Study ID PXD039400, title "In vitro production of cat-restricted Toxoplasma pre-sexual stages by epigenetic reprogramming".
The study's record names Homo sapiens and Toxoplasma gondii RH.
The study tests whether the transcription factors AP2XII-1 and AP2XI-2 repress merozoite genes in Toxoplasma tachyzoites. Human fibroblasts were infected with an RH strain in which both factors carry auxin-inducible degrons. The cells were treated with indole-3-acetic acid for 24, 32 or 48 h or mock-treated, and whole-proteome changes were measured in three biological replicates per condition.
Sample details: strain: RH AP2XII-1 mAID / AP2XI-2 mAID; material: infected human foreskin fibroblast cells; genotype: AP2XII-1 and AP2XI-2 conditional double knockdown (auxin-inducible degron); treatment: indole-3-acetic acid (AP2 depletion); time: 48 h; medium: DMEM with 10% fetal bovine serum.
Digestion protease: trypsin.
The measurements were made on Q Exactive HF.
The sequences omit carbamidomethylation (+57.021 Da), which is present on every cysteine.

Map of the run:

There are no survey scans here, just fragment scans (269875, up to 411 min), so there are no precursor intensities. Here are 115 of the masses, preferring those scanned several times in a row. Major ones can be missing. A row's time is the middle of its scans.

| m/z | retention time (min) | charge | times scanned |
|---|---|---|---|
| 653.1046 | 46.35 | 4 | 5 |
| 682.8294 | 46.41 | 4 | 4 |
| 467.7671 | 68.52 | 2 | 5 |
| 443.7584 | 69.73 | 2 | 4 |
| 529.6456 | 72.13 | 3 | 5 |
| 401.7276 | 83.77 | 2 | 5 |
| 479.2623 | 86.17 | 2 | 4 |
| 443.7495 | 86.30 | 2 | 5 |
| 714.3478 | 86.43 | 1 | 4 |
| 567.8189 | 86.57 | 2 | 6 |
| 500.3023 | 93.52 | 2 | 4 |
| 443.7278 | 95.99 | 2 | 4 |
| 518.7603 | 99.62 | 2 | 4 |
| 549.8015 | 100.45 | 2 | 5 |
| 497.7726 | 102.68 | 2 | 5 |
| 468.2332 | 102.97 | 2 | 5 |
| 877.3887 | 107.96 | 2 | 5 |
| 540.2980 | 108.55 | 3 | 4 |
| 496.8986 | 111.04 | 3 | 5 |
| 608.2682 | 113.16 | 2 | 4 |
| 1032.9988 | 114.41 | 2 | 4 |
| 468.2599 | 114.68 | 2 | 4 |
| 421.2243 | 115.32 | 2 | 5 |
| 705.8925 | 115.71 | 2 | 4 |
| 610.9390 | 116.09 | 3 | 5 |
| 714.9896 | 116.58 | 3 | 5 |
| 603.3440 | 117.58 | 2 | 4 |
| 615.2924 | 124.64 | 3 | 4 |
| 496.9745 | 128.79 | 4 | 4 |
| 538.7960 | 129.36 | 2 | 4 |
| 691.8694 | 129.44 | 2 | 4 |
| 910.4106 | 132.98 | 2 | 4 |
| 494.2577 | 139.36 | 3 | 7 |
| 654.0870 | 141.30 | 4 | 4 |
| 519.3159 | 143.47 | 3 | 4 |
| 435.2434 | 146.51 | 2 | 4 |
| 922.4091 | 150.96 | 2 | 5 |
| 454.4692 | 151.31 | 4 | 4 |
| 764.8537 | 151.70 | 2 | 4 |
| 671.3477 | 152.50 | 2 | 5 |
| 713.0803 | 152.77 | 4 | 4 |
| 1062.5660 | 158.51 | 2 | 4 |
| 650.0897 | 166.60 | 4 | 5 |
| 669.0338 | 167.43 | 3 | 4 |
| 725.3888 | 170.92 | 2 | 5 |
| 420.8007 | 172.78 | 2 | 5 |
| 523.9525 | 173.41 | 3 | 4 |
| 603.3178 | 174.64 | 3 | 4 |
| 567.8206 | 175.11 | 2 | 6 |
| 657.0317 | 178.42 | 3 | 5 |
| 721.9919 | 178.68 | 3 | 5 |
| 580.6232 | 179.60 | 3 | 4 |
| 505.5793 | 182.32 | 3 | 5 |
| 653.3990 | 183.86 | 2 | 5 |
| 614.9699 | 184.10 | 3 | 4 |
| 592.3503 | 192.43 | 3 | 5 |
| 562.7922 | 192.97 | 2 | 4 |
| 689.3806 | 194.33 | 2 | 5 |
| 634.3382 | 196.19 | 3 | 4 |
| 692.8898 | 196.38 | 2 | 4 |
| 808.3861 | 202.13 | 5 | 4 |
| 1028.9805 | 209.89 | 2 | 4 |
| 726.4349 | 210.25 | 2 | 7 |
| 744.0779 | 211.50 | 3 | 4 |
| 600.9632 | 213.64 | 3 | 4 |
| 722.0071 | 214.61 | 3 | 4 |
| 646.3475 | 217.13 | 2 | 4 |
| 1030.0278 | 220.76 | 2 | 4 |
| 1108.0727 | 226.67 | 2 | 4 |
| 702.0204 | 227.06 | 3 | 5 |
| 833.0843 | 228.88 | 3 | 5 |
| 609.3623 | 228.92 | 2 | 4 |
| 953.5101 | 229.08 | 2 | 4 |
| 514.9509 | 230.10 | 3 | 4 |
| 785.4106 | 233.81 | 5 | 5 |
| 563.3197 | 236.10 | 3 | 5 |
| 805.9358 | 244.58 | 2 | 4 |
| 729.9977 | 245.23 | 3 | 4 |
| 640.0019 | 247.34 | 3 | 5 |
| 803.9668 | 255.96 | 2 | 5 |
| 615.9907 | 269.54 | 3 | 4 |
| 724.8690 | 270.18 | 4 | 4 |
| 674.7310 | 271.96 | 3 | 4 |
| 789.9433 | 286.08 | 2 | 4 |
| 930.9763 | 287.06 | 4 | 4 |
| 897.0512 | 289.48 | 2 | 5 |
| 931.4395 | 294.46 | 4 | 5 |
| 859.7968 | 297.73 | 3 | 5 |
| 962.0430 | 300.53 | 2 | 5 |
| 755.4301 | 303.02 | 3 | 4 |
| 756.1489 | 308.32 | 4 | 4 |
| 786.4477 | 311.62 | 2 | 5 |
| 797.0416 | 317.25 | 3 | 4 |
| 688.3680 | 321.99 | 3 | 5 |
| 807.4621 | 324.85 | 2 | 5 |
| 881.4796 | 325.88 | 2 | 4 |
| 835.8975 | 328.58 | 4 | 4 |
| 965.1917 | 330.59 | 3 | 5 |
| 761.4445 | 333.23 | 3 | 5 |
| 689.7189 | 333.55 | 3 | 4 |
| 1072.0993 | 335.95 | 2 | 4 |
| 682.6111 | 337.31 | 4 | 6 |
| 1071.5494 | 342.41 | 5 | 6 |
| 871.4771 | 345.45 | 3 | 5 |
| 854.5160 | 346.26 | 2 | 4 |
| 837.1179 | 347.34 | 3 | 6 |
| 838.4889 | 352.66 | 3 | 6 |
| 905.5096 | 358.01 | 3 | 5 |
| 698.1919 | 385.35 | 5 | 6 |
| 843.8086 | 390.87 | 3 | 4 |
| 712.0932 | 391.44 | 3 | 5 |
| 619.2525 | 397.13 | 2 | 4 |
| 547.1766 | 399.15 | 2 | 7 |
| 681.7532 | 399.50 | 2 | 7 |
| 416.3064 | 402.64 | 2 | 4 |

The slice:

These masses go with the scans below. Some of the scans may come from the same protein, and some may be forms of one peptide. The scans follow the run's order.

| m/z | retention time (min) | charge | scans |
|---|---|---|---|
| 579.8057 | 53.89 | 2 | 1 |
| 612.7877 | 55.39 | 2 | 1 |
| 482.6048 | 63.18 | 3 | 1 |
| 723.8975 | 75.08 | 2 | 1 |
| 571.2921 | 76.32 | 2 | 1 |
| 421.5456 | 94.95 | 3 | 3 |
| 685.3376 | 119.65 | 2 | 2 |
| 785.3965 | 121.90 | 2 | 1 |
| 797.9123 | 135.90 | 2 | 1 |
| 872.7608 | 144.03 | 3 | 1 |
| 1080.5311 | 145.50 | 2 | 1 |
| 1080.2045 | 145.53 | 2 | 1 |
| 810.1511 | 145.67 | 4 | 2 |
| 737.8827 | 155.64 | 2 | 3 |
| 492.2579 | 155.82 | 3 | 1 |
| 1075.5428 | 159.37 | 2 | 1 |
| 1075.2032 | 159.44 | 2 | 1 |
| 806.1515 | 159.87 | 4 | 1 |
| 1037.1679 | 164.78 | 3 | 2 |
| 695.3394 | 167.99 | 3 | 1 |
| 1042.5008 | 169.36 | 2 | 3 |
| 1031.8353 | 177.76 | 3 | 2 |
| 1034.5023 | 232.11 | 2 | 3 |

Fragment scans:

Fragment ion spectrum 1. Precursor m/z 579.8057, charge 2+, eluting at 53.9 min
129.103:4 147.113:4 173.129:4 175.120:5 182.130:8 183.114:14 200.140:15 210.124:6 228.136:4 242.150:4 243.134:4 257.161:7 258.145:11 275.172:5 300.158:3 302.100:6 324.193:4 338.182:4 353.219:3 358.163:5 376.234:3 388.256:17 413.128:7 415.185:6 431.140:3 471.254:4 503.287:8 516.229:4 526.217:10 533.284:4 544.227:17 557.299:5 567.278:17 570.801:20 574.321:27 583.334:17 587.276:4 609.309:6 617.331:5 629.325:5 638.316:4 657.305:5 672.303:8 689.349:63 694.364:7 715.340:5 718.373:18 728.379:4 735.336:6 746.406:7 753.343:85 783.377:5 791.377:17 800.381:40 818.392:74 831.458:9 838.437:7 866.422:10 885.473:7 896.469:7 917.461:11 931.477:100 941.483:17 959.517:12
Suggested sequence: QVLEDADLQK [confident, 99%]
Peak assignments:
931.48 → y8
753.34 → b7-H2O
818.39 → y7
689.35 → y6
800.38 → y7-H2O
574.32 → y5
570.80 → p-H2O^2
567.28 → b5-H2O
388.26 → y3
200.14 → a2
258.15 → y2-NH3
866.42 → b8-H2O
503.29 → y4
257.16 → y2-H2O
302.10 → int(DAD)
210.12 → b2-H2O
415.19 → int(DADL)
275.17 → y2
358.16 → int(LED)
557.30 → y5-NH3
243.13 → int(LE)
242.15 → int(LQ)
228.14 → b2
324.19 → b3-NH3
147.11 → y1
129.10 → y1-H2O
638.32 → b6-H2O
431.14 → int(EDAD)
300.16 → int(ADL)

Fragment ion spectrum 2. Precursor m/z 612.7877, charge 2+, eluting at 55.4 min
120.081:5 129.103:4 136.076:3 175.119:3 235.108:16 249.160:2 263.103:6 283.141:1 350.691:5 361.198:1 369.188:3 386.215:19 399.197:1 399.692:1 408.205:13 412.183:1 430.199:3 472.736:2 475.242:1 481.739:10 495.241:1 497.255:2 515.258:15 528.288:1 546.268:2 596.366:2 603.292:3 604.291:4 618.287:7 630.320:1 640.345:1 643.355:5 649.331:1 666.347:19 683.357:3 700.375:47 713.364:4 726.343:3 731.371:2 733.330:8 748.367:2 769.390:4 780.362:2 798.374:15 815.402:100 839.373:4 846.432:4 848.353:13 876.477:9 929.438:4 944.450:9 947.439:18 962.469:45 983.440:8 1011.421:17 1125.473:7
Suggested sequence: DFFN[+0.9840]GKEPNR [confident, 99%]
Peak assignments:
815.40 → y7
700.38 → y6
962.47 → y8
386.22 → y3
235.11 → a2
515.26 → y4
798.37 → y7-NH3
408.21 → y7^2
481.74 → y8^2
263.10 → b2
643.36 → y5
120.08 → imm. F
350.69 → y6^2
175.12 → y1
369.19 → y3-NH3
472.74 → y8-H2O^2
546.27 → y9-H2O^2
399.69 → y7-NH3^2
399.20 → y7-H2O^2

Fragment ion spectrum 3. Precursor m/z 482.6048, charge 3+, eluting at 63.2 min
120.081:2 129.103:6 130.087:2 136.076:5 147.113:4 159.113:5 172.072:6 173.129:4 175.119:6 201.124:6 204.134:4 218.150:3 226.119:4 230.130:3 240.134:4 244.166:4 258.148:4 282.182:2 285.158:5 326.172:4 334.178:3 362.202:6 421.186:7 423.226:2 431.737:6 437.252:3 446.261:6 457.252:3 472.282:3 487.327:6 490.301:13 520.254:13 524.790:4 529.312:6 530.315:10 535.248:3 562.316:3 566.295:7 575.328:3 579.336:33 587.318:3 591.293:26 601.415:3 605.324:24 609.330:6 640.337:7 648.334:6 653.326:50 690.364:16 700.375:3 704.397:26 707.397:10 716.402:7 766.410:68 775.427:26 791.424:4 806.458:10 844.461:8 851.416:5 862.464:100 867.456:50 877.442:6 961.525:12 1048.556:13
Suggested sequence: NGILSVSAVDKGTGK [confident, 99%]
Peak assignments:
862.46 → y9
775.43 → y8
704.40 → y7
605.32 → y6
1048.56 → y11
490.30 → y5
961.53 → y10
844.46 → y9-H2O
129.10 → y1-H2O
431.74 → y9^2
362.20 → y4
172.07 → b2
285.16 → b3
524.79 → y11^2
204.13 → y2
147.11 → y1
587.32 → y6-H2O
562.32 → b12-H2O^2
472.28 → y5-H2O
130.09 → y1-NH3
423.23 → y9-NH3^2

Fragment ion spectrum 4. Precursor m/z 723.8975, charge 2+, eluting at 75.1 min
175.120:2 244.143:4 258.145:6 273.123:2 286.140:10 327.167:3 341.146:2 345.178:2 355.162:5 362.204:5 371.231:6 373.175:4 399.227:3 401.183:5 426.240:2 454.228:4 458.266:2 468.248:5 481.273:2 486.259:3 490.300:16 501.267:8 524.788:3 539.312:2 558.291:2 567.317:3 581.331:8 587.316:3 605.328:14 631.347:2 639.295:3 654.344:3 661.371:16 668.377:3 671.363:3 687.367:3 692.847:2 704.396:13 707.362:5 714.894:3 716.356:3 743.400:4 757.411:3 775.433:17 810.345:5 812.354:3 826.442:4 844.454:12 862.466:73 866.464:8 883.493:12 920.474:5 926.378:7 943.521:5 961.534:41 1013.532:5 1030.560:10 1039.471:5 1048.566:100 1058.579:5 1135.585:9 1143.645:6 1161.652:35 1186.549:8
Against scan 3, this peptide measures about 0.99 Da heavier. Shared peaks include scan 3's y5, y6, y7, y8, y9, y10, y11 and y11^2. Shifted by that mass: that scan's b3 to 286.14.
Suggested sequence: N[+0.9840]GILSVSAVDKGTGK [confident, 98%]
Peak assignments:
1048.57 → y11
862.47 → y9
961.53 → y10
1161.65 → y12
775.43 → y8
490.30 → y5
605.33 → y6
704.40 → y7
844.45 → y9-H2O
286.14 → b3
1030.56 → y11-H2O
581.33 → y12^2
258.15 → a3
371.23 → a4
1143.65 → y12-H2O
362.20 → y4
943.52 → y10-H2O
468.25 → b5-H2O
743.40 → b8
373.18 → int(SAVD)
524.79 → y11^2
486.26 → b5
714.89 → p-H2O^2
587.32 → y6-H2O
399.23 → b4
654.34 → b7-H2O
567.32 → b6-H2O
687.37 → y7-NH3
458.27 → a5
481.27 → y10^2
345.18 → y4-NH3

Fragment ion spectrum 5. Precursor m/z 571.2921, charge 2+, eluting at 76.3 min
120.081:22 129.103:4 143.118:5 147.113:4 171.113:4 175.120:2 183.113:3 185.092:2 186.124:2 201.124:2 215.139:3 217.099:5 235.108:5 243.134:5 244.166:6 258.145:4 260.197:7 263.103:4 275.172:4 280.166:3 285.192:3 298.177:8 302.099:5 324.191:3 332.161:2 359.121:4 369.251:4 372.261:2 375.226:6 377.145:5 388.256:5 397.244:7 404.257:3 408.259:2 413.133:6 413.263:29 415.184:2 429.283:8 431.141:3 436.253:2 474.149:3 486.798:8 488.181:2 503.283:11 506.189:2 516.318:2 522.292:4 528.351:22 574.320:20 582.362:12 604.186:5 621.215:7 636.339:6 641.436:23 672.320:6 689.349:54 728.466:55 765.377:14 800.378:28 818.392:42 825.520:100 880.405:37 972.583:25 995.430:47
Compared with scan 1, the neutral mass is about 17.03 Da lighter. Recurring here: that scan's y1, y2, y3, y4, y5, y6 and y7.
Suggested sequence: [-17.0265]-QVLEDADLQK [confident, 99%]
Peak assignments:
689.35 → y6
818.39 → y7
800.38 → y7-H2O
574.32 → y5
503.28 → y4
672.32 → y6-NH3
388.26 → y3
302.10 → int(DAD)
258.15 → y2-NH3
275.17 → y2
129.10 → y1-H2O
147.11 → y1
324.19 → b3
431.14 → int(EDAD)
183.11 → a2
415.18 → int(DADL)
Probable co-eluting peptide: AVFPSIVGKPK, 2+, precursor 571.85. Ions: b2 171.11, y2 244.17, y3 372.26, y4 429.28, y5 528.35, y6 641.44, y7 728.47, y8 825.52, y9 972.58

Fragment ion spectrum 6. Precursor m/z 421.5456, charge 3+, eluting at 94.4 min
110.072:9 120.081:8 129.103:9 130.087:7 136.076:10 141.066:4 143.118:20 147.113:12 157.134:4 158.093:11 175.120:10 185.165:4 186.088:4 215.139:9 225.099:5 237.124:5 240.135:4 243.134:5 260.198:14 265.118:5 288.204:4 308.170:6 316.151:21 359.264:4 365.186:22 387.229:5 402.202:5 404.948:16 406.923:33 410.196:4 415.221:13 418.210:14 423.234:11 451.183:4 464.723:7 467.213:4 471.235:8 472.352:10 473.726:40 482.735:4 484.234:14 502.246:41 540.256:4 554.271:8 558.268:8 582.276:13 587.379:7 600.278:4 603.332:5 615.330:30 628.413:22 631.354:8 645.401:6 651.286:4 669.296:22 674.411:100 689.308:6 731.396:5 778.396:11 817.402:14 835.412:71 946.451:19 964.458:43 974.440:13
Suggested sequence: NALEGYLHSMK [confident, 99%]
Peak assignments:
835.41 → y7
964.46 → y8
502.25 → y4
473.73 → y8-H2O^2
615.33 → y5
365.19 → y3
946.45 → y8-H2O
418.21 → y7^2
484.23 → y4-H2O
817.40 → y7-H2O
147.11 → y1
778.40 → y6
158.09 → a2
136.08 → imm. Y
215.14 → int(LE-CO)
129.10 → y1-H2O
110.07 → imm. H
471.24 → int(GYLH)
130.09 → y1-NH3
308.17 → y5^2
243.13 → int(LE)
225.10 → int(HS)
482.74 → y8^2
186.09 → b2

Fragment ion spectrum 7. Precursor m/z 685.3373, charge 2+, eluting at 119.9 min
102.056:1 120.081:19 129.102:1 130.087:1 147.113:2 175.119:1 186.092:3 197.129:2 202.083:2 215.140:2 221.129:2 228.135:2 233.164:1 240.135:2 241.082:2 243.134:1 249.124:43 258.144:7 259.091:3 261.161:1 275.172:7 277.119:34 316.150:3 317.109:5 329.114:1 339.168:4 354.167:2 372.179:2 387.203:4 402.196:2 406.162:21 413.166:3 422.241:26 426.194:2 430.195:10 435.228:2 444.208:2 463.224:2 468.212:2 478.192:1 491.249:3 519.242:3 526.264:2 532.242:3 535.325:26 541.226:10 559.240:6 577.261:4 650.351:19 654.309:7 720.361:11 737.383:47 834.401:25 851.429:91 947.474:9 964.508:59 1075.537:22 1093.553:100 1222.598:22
Suggested sequence: FEELNSDLFQK [confident, 99%]
Peak assignments:
1093.55 → y9
851.43 → y7
964.51 → y8
737.38 → y6
249.12 → a2
277.12 → b2
422.24 → y3
535.33 → y4
834.40 → y7-NH3
1222.60 → y10
1075.54 → y9-H2O
406.16 → b3
650.35 → y5
120.08 → imm. F
720.36 → y6-NH3
430.20 → int(LNSD)
275.17 → y2
258.14 → y2-NH3
317.11 → int(NSD)
491.25 → a4
259.09 → int(EE)
316.15 → int(SDL)
519.24 → b4
202.08 → int(NS)
147.11 → y1
215.14 → int(EL-CO)
372.18 → int(EEL)
241.08 → int(EE-H2O)
444.21 → int(ELNS)
354.17 → int(EEL-H2O)
228.14 → int(LN)
129.10 → y1-H2O
130.09 → y1-NH3
261.16 → int(LF)
233.16 → int(LF-CO)
102.06 → imm. E
243.13 → int(EL)

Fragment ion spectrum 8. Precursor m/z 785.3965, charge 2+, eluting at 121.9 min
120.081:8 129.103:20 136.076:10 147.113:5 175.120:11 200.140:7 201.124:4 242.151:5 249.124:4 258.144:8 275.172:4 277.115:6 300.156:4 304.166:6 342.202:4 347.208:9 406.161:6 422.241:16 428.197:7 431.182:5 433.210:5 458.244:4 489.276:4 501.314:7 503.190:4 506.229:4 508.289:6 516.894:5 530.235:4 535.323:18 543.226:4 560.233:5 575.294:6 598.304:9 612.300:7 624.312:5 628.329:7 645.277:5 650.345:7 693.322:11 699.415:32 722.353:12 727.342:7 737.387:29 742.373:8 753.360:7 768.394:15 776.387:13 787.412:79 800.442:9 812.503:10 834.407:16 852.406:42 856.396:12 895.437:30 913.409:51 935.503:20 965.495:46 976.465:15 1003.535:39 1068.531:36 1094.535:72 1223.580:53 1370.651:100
Against scan 7, this peptide measures about 200.12 Da heavier. Shared peaks include scan 7's y1, y2, y3, y4, y5 and y6.
Suggested sequence: AKFEELN[+0.9840]SDLFQK [confident, 99%]
Peak assignments:
1370.65 → y11
1094.54 → y9
1223.58 → y10
965.50 → y8
852.41 → y7
737.39 → y6
129.10 → y1-H2O
535.32 → y4
422.24 → y3
834.41 → y7-H2O
776.39 → p-H2O^2
347.21 → b3
120.08 → imm. F
258.14 → y2-NH3
200.14 → b2
650.35 → y5
612.30 → y10^2
406.16 → int(FEE)
147.11 → y1
458.24 → b4-H2O
275.17 → y2

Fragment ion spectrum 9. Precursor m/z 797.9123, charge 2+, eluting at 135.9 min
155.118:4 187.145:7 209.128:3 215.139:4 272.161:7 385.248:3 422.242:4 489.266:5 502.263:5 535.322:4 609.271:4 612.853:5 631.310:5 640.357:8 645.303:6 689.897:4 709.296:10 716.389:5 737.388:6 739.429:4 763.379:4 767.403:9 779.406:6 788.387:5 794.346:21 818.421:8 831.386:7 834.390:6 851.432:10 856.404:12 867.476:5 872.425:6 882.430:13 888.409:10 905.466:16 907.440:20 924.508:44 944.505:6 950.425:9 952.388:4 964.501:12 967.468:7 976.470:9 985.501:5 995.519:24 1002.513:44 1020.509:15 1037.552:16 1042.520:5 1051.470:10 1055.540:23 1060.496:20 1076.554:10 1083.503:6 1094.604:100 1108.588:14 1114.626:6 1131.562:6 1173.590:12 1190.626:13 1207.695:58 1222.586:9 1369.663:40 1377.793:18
Relative to scan 8, the neutral mass is about 25.03 Da heavier. Shared peaks include that scan's y3, y4 and y6.
Suggested sequence: [+26.0157]-AKFEELNSDLFQK [likely, 75%]; or none of these [unlikely, 25%]
Peak assignments:
1369.66 → y11
1060.50 → b9
1173.59 → b10
964.50 → y8
851.43 → y7
1222.59 → y10
834.39 → y7-NH3
737.39 → y6
502.26 → b4
631.31 → b5
535.32 → y4
422.24 → y3
209.13 → b2-NH3

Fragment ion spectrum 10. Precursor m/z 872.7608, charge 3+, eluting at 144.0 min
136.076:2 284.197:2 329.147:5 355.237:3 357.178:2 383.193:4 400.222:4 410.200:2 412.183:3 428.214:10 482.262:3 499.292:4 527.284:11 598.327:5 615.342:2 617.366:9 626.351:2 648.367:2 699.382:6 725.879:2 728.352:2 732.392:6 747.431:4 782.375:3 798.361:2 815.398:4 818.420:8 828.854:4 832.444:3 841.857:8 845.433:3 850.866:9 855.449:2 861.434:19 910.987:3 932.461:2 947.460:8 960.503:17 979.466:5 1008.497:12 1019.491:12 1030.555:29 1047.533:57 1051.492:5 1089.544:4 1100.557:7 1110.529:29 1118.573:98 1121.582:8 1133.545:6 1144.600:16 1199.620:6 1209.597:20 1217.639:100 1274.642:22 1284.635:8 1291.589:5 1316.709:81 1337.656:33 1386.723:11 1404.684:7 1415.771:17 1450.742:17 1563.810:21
Suggested sequence: STYSDNQSAVLIQVYEGERPMTK [probable, 90%]
Peak assignments:
1337.66 → y11
1110.53 → y9
1563.81 → y13
1209.60 → y10
1450.74 → y12
818.42 → y7
947.46 → y8
1089.54 → y19^2
910.99 → y16^2
136.08 → imm. Y
725.88 → y12^2

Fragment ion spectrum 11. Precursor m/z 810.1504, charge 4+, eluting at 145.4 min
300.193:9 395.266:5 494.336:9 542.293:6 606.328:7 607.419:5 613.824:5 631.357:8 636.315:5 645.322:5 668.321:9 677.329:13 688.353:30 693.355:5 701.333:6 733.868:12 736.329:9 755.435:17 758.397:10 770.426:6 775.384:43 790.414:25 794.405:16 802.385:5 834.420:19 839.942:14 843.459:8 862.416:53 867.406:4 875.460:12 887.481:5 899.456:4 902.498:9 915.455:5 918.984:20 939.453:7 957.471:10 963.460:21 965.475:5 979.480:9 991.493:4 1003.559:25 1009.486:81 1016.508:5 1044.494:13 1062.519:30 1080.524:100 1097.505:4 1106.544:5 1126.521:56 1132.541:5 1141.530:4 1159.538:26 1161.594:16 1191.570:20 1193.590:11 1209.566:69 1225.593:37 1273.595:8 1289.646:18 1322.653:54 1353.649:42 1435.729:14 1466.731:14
Suggested sequence: KTQTFSTYSDNQSAVLIQVYEGERPM[+15.9949]TK [confident, 99%]
Peak assignments:
1126.52 → y9
1353.65 → y11
1225.59 → y10
1062.52 → y9-CH4SO
1159.54 → b10
790.41 → y13^2
963.46 → y8
918.98 → y16^2
834.42 → y7
1289.65 → y11-CH4SO
794.41 → b7
1161.59 → y10-CH4SO
1466.73 → y12
839.94 → y14^2
1044.49 → b9
677.33 → y11^2
733.87 → y12^2
875.46 → y15^2
1193.59 → b21-H2O^2
957.47 → b8
668.32 → y11-H2O^2
736.33 → b13-NH3^2
1273.60 → b11
606.33 → b5
939.45 → b8-H2O
693.36 → b6
1132.54 → y20-NH3^2
1016.51 → a9
1141.53 → b10-H2O
899.46 → y8-CH4SO

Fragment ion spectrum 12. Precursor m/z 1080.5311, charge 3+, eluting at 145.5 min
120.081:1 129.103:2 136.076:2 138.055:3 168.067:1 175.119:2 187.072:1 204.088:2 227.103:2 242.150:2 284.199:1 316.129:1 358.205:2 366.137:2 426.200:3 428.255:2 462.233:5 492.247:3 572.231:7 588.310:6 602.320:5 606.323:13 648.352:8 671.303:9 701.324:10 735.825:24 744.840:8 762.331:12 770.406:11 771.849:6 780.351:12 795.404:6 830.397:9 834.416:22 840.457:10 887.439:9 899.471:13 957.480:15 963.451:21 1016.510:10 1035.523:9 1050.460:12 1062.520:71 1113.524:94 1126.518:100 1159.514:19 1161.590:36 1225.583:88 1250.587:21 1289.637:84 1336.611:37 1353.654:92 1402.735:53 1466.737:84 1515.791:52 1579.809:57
Suggested sequence: KTQTFSTYSDNQSAVLIQVYEGERPM[+15.9949]TK with an M+2 precursor [probable, 95%]
Peak assignments:
1126.52 → y9
1353.65 → y11
1225.58 → y10
1466.74 → y12
1062.52 → y9-CH4SO
1579.81 → y13
1402.74 → y12-CH4SO
1336.61 → y11-NH3
1161.59 → y10-CH4SO
735.83 → b13-H2O^2
834.42 → y7
963.45 → y8
1159.51 → b10
957.48 → b8
606.32 → b5
780.35 → b14^2
701.32 → b12^2
744.84 → b13^2
648.35 → y5
771.85 → b14-NH3^2
588.31 → b5-H2O
492.25 → y4
129.10 → y1-H2O
242.15 → int(IQ)
358.21 → b3
136.08 → imm. Y
187.07 → int(EG)
120.08 → imm. F

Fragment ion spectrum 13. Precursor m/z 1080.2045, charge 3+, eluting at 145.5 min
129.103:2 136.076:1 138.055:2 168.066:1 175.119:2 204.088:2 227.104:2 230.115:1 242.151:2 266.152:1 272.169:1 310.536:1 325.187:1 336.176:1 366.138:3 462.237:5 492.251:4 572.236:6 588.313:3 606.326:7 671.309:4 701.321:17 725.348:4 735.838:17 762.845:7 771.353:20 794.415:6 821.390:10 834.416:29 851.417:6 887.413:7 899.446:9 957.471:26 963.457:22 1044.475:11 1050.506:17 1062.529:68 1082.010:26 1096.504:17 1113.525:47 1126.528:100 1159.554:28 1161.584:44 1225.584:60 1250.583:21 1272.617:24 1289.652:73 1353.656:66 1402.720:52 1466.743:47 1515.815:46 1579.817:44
Suggested sequence: KTQTFSTYSDNQSAVLIQVYEGERPM[+15.9949]TK with an M+1 precursor [probable, 85%]; or none of these [unlikely, 15%]
Peak assignments:
1126.53 → y9
1289.65 → y11-CH4SO
1062.53 → y9-CH4SO
1353.66 → y11
1225.58 → y10
1466.74 → y12
1515.82 → y13-CH4SO
1579.82 → y13
834.42 → y7
957.47 → b8
963.46 → y8
771.35 → b14-H2O^2
701.32 → b12^2
735.84 → b13-H2O^2
606.33 → b5
794.42 → b7
725.35 → y12-NH3^2
492.25 → y4
588.31 → b5-H2O
242.15 → int(IQ)
129.10 → y1-H2O
230.12 → int(TQ)
136.08 → imm. Y

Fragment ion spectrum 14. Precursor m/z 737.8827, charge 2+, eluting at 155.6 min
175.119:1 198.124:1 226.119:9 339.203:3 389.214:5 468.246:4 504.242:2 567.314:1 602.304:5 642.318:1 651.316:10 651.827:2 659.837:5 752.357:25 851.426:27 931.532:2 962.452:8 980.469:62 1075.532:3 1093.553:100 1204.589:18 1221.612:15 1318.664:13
Suggested sequence: GVPQIEVTFDVDR [confident, 99%]
Peak assignments:
1093.55 → y9
980.47 → y8
851.43 → y7
752.36 → y6
1204.59 → y10-NH3
1221.61 → y10
1318.66 → y11
651.32 → y5
226.12 → int(PQ)
962.45 → y8-H2O
659.84 → y11^2
602.30 → y10-H2O^2
389.21 → y3
468.25 → int(PQIE)
339.20 → int(PQI)
504.24 → y4
175.12 → y1
198.12 → int(PQ-CO)
567.31 → int(PQIEV)

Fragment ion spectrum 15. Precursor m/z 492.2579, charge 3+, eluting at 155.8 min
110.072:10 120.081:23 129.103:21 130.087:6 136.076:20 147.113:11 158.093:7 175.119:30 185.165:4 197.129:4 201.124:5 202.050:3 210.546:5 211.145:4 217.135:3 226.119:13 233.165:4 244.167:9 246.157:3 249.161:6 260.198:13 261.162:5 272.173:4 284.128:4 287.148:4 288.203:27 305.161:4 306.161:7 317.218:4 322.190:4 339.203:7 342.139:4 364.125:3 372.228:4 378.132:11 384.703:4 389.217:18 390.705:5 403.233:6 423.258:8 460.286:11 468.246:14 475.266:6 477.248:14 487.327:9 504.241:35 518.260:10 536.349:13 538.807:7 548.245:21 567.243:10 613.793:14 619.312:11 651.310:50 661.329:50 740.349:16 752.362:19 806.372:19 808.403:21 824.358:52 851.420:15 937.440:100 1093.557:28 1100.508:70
Same neutral mass as scan 14, in a different charge state and at about the same time. Recurring here: scan 14's y1, y3, y4, y5, y6, y7 and y9.
Suggested sequence: GVPQIEVTFDVDR [confident, 99%]
Peak assignments:
651.31 → y5
504.24 → y4
175.12 → y1
1093.56 → y9
120.08 → imm. F
129.10 → a2
752.36 → y6
389.22 → y3
851.42 → y7
468.25 → int(PQIE)
339.20 → int(PQI)
158.09 → y1-NH3

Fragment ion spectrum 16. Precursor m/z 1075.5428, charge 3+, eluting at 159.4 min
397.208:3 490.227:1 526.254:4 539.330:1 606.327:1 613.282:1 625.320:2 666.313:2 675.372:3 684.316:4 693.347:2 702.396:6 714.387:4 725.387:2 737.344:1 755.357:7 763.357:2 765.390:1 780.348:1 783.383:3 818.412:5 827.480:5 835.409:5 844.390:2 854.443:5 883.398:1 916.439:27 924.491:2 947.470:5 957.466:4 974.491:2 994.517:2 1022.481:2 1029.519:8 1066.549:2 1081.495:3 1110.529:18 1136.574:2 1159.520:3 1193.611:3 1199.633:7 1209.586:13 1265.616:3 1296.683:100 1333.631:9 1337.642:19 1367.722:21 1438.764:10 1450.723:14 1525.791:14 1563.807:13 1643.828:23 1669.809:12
Suggested sequence: KTQTFSTYSDNQSAVLIQVYEGERPMTK with an M+3 precursor [probable, 90%]
Peak assignments:
1337.64 → y11
1110.53 → y9
1450.72 → y12
1209.59 → y10
1563.81 → y13
818.41 → y7
947.47 → y8
957.47 → b8
1159.52 → b10
693.35 → b6
780.35 → b14^2
606.33 → b5

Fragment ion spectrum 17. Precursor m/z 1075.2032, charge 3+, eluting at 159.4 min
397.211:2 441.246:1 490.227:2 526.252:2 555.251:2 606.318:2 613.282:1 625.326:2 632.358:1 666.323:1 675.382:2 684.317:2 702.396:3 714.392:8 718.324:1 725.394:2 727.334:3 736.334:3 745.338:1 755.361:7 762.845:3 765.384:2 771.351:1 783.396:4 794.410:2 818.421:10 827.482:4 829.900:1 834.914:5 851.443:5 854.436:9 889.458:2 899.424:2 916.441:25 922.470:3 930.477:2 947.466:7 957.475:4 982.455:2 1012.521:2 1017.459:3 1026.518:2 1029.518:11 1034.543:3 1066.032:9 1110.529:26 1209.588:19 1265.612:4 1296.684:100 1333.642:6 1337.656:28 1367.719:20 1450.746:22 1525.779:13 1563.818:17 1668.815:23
Suggested sequence: KTQTFSTYSDNQSAVLIQVYEGERPMTK with an M+2 precursor [likely, 70%]; or KTQTFSTYSDN[+0.9840]QSAVLIQVYEGERPMTK with an M+1 precursor [unlikely, 15%]; or none of these [unlikely, 15%]
A deamidated peptide is hard to tell from a heavier isotope of the unmodified one.
Peak assignments (first sequence):
1337.66 → y11
1110.53 → y9
1450.75 → y12
1209.59 → y10
1563.82 → y13
818.42 → y7
947.47 → y8
957.48 → b8
736.33 → b13-NH3^2
794.41 → b7
606.32 → b5
829.90 → b15^2
771.35 → b14-H2O^2
632.36 → y5
441.25 → b4-H2O

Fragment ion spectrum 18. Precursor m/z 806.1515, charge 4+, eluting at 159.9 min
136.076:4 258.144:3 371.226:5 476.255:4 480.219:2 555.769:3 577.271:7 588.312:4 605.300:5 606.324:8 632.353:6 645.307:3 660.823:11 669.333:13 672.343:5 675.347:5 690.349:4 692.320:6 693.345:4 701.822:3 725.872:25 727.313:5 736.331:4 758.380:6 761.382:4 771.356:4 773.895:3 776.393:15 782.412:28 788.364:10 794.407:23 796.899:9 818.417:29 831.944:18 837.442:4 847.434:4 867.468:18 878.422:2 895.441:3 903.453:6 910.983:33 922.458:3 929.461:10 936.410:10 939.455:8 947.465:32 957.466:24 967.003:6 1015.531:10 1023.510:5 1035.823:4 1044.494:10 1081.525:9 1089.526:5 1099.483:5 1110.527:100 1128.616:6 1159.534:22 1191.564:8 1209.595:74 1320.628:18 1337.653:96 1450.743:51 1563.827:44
Compared with scan 11, this peptide measures about 16.00 Da lighter. The peaks in common include that scan's b5, b6, b7, b8, b9 and b10. Moved by the same mass: scan 11's y7 to 818.42, y8 to 947.47, y9 to 1110.53, y10 to 1209.60, y11 to 1337.65.
Suggested sequence: KTQTFSTYSDNQSAVLIQVYEGERPMTK [confident, 99%]
Peak assignments:
1110.53 → y9
1337.65 → y11
1209.60 → y10
1450.74 → y12
1563.83 → y13
910.98 → y16^2
947.47 → y8
818.42 → y7
782.41 → y13^2
725.87 → y12^2
957.47 → b8
794.41 → b7
1159.53 → b10
1320.63 → y11-NH3
867.47 → y15^2
831.94 → y14^2
776.39 → b7-H2O
669.33 → y11^2
660.82 → y11-NH3^2
1044.49 → b9
929.46 → y8-H2O
1191.56 → y10-H2O
606.32 → b5
939.46 → b8-H2O
692.32 → b12-H2O^2
632.35 → y5
605.30 → y10^2
1023.51 → y18-NH3^2
675.35 → b6-H2O
476.26 → y4
736.33 → b13-NH3^2
136.08 → imm. Y
771.36 → b14-H2O^2
693.35 → b6
588.31 → b5-H2O
555.77 → y9^2
773.90 → y13-NH3^2
258.14 → int(SAV)

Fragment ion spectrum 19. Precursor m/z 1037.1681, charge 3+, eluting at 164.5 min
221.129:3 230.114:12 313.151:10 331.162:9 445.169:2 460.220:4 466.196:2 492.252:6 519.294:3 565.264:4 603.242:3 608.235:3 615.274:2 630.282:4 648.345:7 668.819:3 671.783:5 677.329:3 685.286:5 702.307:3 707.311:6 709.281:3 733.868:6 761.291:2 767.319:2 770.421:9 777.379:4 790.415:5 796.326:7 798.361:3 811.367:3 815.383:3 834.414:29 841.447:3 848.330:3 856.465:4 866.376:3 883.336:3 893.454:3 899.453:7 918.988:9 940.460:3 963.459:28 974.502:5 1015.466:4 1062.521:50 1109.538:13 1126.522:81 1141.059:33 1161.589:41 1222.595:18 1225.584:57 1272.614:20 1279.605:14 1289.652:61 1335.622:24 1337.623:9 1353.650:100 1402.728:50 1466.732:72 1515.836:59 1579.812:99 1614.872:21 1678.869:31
Compared with scan 11, the neutral mass is about 128.09 Da lighter. Recurring here: that scan's y9, y10, y11, y11^2, y12, y12^2, y13^2 and y16^2. Moved by the same mass: that scan's b6 to 565.26 (b5 here).
Suggested sequence: TQTFSTYSDNQSAVLIQVYEGERPM[+15.9949]TK [confident, 99%]
Peak assignments:
1353.65 → y11
1579.81 → y13
1126.52 → y9
1466.73 → y12
1289.65 → y11-CH4SO
1225.58 → y10
1062.52 → y9-CH4SO
1402.73 → y12-CH4SO
1161.59 → y10-CH4SO
1141.06 → y20^2
1678.87 → y14
834.41 → y7
963.46 → y8
1335.62 → y11-H2O
1222.60 → y21^2
230.11 → b2
313.15 → b3-H2O
770.42 → y7-CH4SO
918.99 → y16^2
331.16 → b3
648.35 → y5
492.25 → y4
733.87 → y12^2
790.42 → y13^2
974.50 → y17-NH3^2
460.22 → b4-H2O
565.26 → b5
811.37 → b7-H2O
677.33 → y11^2
668.82 → y11-NH3^2
445.17 → int(SDNQ)

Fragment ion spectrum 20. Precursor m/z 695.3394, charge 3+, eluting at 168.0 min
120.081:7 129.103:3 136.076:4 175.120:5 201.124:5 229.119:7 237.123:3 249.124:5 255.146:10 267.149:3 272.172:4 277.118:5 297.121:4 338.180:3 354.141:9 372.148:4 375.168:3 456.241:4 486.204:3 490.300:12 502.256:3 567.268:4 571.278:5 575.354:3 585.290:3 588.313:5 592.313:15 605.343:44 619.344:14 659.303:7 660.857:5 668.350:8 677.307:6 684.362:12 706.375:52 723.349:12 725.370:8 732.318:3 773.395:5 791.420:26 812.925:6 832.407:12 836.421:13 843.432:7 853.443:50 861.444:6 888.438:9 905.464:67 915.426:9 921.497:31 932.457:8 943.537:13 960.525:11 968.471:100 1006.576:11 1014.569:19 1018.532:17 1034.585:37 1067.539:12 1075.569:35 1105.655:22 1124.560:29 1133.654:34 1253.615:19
Suggested sequence: VEVENLM[+15.9949]EGVDFSETLTR [probable, 90%]
Peak assignments:
968.47 → y8
706.38 → y6
853.44 → y7
1124.56 → y10
1253.62 → y11
619.34 → y5
836.42 → y7-NH3
1067.54 → y9
490.30 → y4
684.36 → b6
229.12 → b2
120.08 → imm. F
201.12 → a2
175.12 → y1
571.28 → b5
375.17 → int(NLM[+15.9949])

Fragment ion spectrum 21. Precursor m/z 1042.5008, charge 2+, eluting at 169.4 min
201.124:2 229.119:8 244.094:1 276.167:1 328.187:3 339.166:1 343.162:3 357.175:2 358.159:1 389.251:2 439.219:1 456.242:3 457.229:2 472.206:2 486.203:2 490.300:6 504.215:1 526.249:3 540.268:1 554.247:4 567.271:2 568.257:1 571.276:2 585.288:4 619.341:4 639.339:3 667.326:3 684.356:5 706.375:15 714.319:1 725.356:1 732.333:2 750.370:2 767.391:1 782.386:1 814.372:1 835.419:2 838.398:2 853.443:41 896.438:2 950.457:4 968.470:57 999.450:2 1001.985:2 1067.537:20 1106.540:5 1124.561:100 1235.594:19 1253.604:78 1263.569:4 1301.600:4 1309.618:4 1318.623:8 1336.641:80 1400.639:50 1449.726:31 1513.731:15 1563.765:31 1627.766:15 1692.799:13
Same neutral mass as scan 20, in a different charge state. Shared peaks include that scan's y4, y5, y6, y7, y8, y9, y10 and y11.
Suggested sequence: VEVENLM[+15.9949]EGVDFSETLTR [confident, 99%]
Peak assignments:
1124.56 → y10
1336.64 → y12-CH4SO
1253.60 → y11
968.47 → y8
1400.64 → y12
853.44 → y7
1449.73 → y13-CH4SO
1563.77 → y14-CH4SO
1067.54 → y9
1235.59 → y11-H2O
1627.77 → y14
1513.73 → y13
706.38 → y6
229.12 → b2
490.30 → y4
684.36 → b6
1106.54 → y10-H2O
554.25 → b5-NH3
619.34 → y5
950.46 → y8-H2O
667.33 → b6-NH3
343.16 → int(VEN)
328.19 → b3
201.12 → a2
571.28 → b5
999.45 → b9-H2O
389.25 → y3
457.23 → b4
357.18 → int(ENL)
896.44 → b8-CH4SO
472.21 → int(EVEN)
276.17 → y2
339.17 → int(ENL-H2O)
767.39 → b7-CH4SO
504.22 → int(ENLM[+15.9949])
244.09 → int(EN)
439.22 → b4-H2O
358.16 → int(EVE)

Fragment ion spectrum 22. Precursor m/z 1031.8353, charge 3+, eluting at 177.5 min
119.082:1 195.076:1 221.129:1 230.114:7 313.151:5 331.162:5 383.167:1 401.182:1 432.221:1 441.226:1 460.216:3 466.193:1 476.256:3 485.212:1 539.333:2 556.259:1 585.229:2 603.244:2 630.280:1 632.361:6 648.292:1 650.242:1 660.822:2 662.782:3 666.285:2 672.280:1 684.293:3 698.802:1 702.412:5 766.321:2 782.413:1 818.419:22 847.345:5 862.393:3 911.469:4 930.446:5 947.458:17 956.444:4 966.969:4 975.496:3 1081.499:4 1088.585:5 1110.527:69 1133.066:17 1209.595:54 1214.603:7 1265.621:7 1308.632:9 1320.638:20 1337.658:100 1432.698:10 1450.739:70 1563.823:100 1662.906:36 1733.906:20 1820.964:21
Relative to scan 19, the neutral mass is about 16.00 Da lighter. Shared peaks include scan 19's b2 and b3. Moved by the same mass: scan 19's y4 to 476.26, y5 to 632.36, y7 to 818.42, y8 to 947.46, y9 to 1110.53.
Suggested sequence: TQTFSTYSDNQSAVLIQVYEGERPMTK [confident, 99%]
Peak assignments:
1337.66 → y11
1563.82 → y13
1450.74 → y12
1110.53 → y9
1209.60 → y10
1662.91 → y14
818.42 → y7
1820.96 → y16
1320.64 → y11-NH3
947.46 → y8
1133.07 → y20^2
1432.70 → y25^2
1308.63 → y23^2
1214.60 → y21^2
230.11 → b2
632.36 → y5
313.15 → b3-H2O
930.45 → y8-NH3
331.16 → b3
476.26 → y4
460.22 → b4-H2O
660.82 → y11-NH3^2
782.41 → y13^2
648.29 → b6-H2O

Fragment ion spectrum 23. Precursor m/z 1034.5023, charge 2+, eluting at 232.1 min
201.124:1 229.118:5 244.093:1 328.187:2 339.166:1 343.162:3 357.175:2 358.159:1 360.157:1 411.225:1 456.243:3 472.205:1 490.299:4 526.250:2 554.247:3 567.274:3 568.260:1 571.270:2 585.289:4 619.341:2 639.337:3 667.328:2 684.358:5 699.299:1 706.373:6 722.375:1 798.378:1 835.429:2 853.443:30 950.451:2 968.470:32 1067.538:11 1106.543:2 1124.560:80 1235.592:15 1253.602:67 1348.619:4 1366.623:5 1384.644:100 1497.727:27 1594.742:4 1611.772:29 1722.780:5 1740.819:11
Against scan 21, this peptide measures about 16.00 Da lighter. The peaks in common include that scan's y4, y5, y6, y7, y8, y9, y10 and y11. Moved by the same mass: scan 21's y12 to 1384.64, y13 to 1497.73, y14 to 1611.77.
Suggested sequence: VEVENLMEGVDFSETLTR [confident, 99%]
Peak assignments:
1384.64 → y12
1124.56 → y10
1253.60 → y11
968.47 → y8
853.44 → y7
1611.77 → y14
1497.73 → y13
1235.59 → y11-H2O
1740.82 → y15
1067.54 → y9
706.37 → y6
684.36 → b6
229.12 → b2
1366.62 → y12-H2O
1594.74 → y14-NH3
490.30 → y4
554.25 → b5-NH3
456.24 → int(VENL)
343.16 → int(VEN)
1106.54 → y10-H2O
950.45 → y8-H2O
667.33 → b6-NH3
619.34 → y5
357.18 → int(ENL)
571.27 → b5
328.19 → b3
835.43 → y7-H2O
201.12 → a2
472.21 → int(EVEN)
358.16 → int(EVE)
798.38 → b7-NH3
339.17 → int(ENL-H2O)
244.09 → int(EN)

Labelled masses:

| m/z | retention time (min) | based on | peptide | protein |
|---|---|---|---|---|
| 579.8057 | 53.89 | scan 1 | QVLEDADLQK | Chaperonin protein BiP (A0A0F7V8D8) |
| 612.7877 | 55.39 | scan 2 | DFFN[+0.9840]GKEPNR | Chaperonin protein BiP (A0A0F7V8D8) |
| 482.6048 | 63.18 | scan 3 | NGILSVSAVDKGTGK | Chaperonin protein BiP (A0A0F7V8D8) |
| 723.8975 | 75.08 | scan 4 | N[+0.9840]GILSVSAVDKGTGK | Chaperonin protein BiP (A0A0F7V8D8) |
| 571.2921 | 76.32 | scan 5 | [-17.0265]-QVLEDADLQK | Chaperonin protein BiP (A0A0F7V8D8) |
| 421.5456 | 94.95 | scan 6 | NALEGYLHSMK | Chaperonin protein BiP (A0A0F7V8D8) |
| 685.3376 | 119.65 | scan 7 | FEELNSDLFQK | Chaperonin protein BiP (A0A0F7V8D8) |
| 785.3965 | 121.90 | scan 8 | AKFEELN[+0.9840]SDLFQK | Chaperonin protein BiP (A0A0F7V8D8) |
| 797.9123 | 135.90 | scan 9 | [+26.0157]-AKFEELNSDLFQK (uncertain) | Chaperonin protein BiP (A0A0F7V8D8), if the peptide is right |
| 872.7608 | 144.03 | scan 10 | STYSDNQSAVLIQVYEGERPMTK | Chaperonin protein BiP (A0A0F7V8D8) |
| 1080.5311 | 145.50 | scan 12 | KTQTFSTYSDNQSAVLIQVYEGERPM[+15.9949]TK with an M+2 precursor | Chaperonin protein BiP (A0A0F7V8D8) |
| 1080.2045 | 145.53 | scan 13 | KTQTFSTYSDNQSAVLIQVYEGERPM[+15.9949]TK with an M+1 precursor | Chaperonin protein BiP (A0A0F7V8D8) |
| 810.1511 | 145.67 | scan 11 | KTQTFSTYSDNQSAVLIQVYEGERPM[+15.9949]TK | Chaperonin protein BiP (A0A0F7V8D8) |
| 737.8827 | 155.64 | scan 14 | GVPQIEVTFDVDR | Chaperonin protein BiP (A0A0F7V8D8) |
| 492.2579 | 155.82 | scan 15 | GVPQIEVTFDVDR | Chaperonin protein BiP (A0A0F7V8D8) |
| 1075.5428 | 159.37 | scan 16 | KTQTFSTYSDNQSAVLIQVYEGERPMTK with an M+3 precursor | Chaperonin protein BiP (A0A0F7V8D8) |
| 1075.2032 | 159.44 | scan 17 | KTQTFSTYSDNQSAVLIQVYEGERPMTK with an M+2 precursor (uncertain) | Chaperonin protein BiP (A0A0F7V8D8) |
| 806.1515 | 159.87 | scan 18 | KTQTFSTYSDNQSAVLIQVYEGERPMTK | Chaperonin protein BiP (A0A0F7V8D8) |
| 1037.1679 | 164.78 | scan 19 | TQTFSTYSDNQSAVLIQVYEGERPM[+15.9949]TK | Chaperonin protein BiP (A0A0F7V8D8) |
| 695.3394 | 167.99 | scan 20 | VEVENLM[+15.9949]EGVDFSETLTR | Chaperonin protein BiP (A0A0F7V8D8) |
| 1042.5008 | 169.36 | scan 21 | VEVENLM[+15.9949]EGVDFSETLTR | Chaperonin protein BiP (A0A0F7V8D8) |
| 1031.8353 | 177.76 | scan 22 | TQTFSTYSDNQSAVLIQVYEGERPMTK | Chaperonin protein BiP (A0A0F7V8D8) |
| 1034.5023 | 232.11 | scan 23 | VEVENLMEGVDFSETLTR | Chaperonin protein BiP (A0A0F7V8D8) |

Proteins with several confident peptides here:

- Scans 1, 2, 3, 4, 5, 6, 7, 8, 10, 11, 12, 13, 14, 15, 16, 17, 18, 19, 20, 21, 22 and 23: 11 peptides of Chaperonin protein BiP (BN1205_095730, A0A0F7V8D8, Toxoplasma gondii). These scans cover residues 315-345, 352-361, 385-394, 454-481, 500-527 and 570-580 of its 668 residues. Scan 9 may belong here too.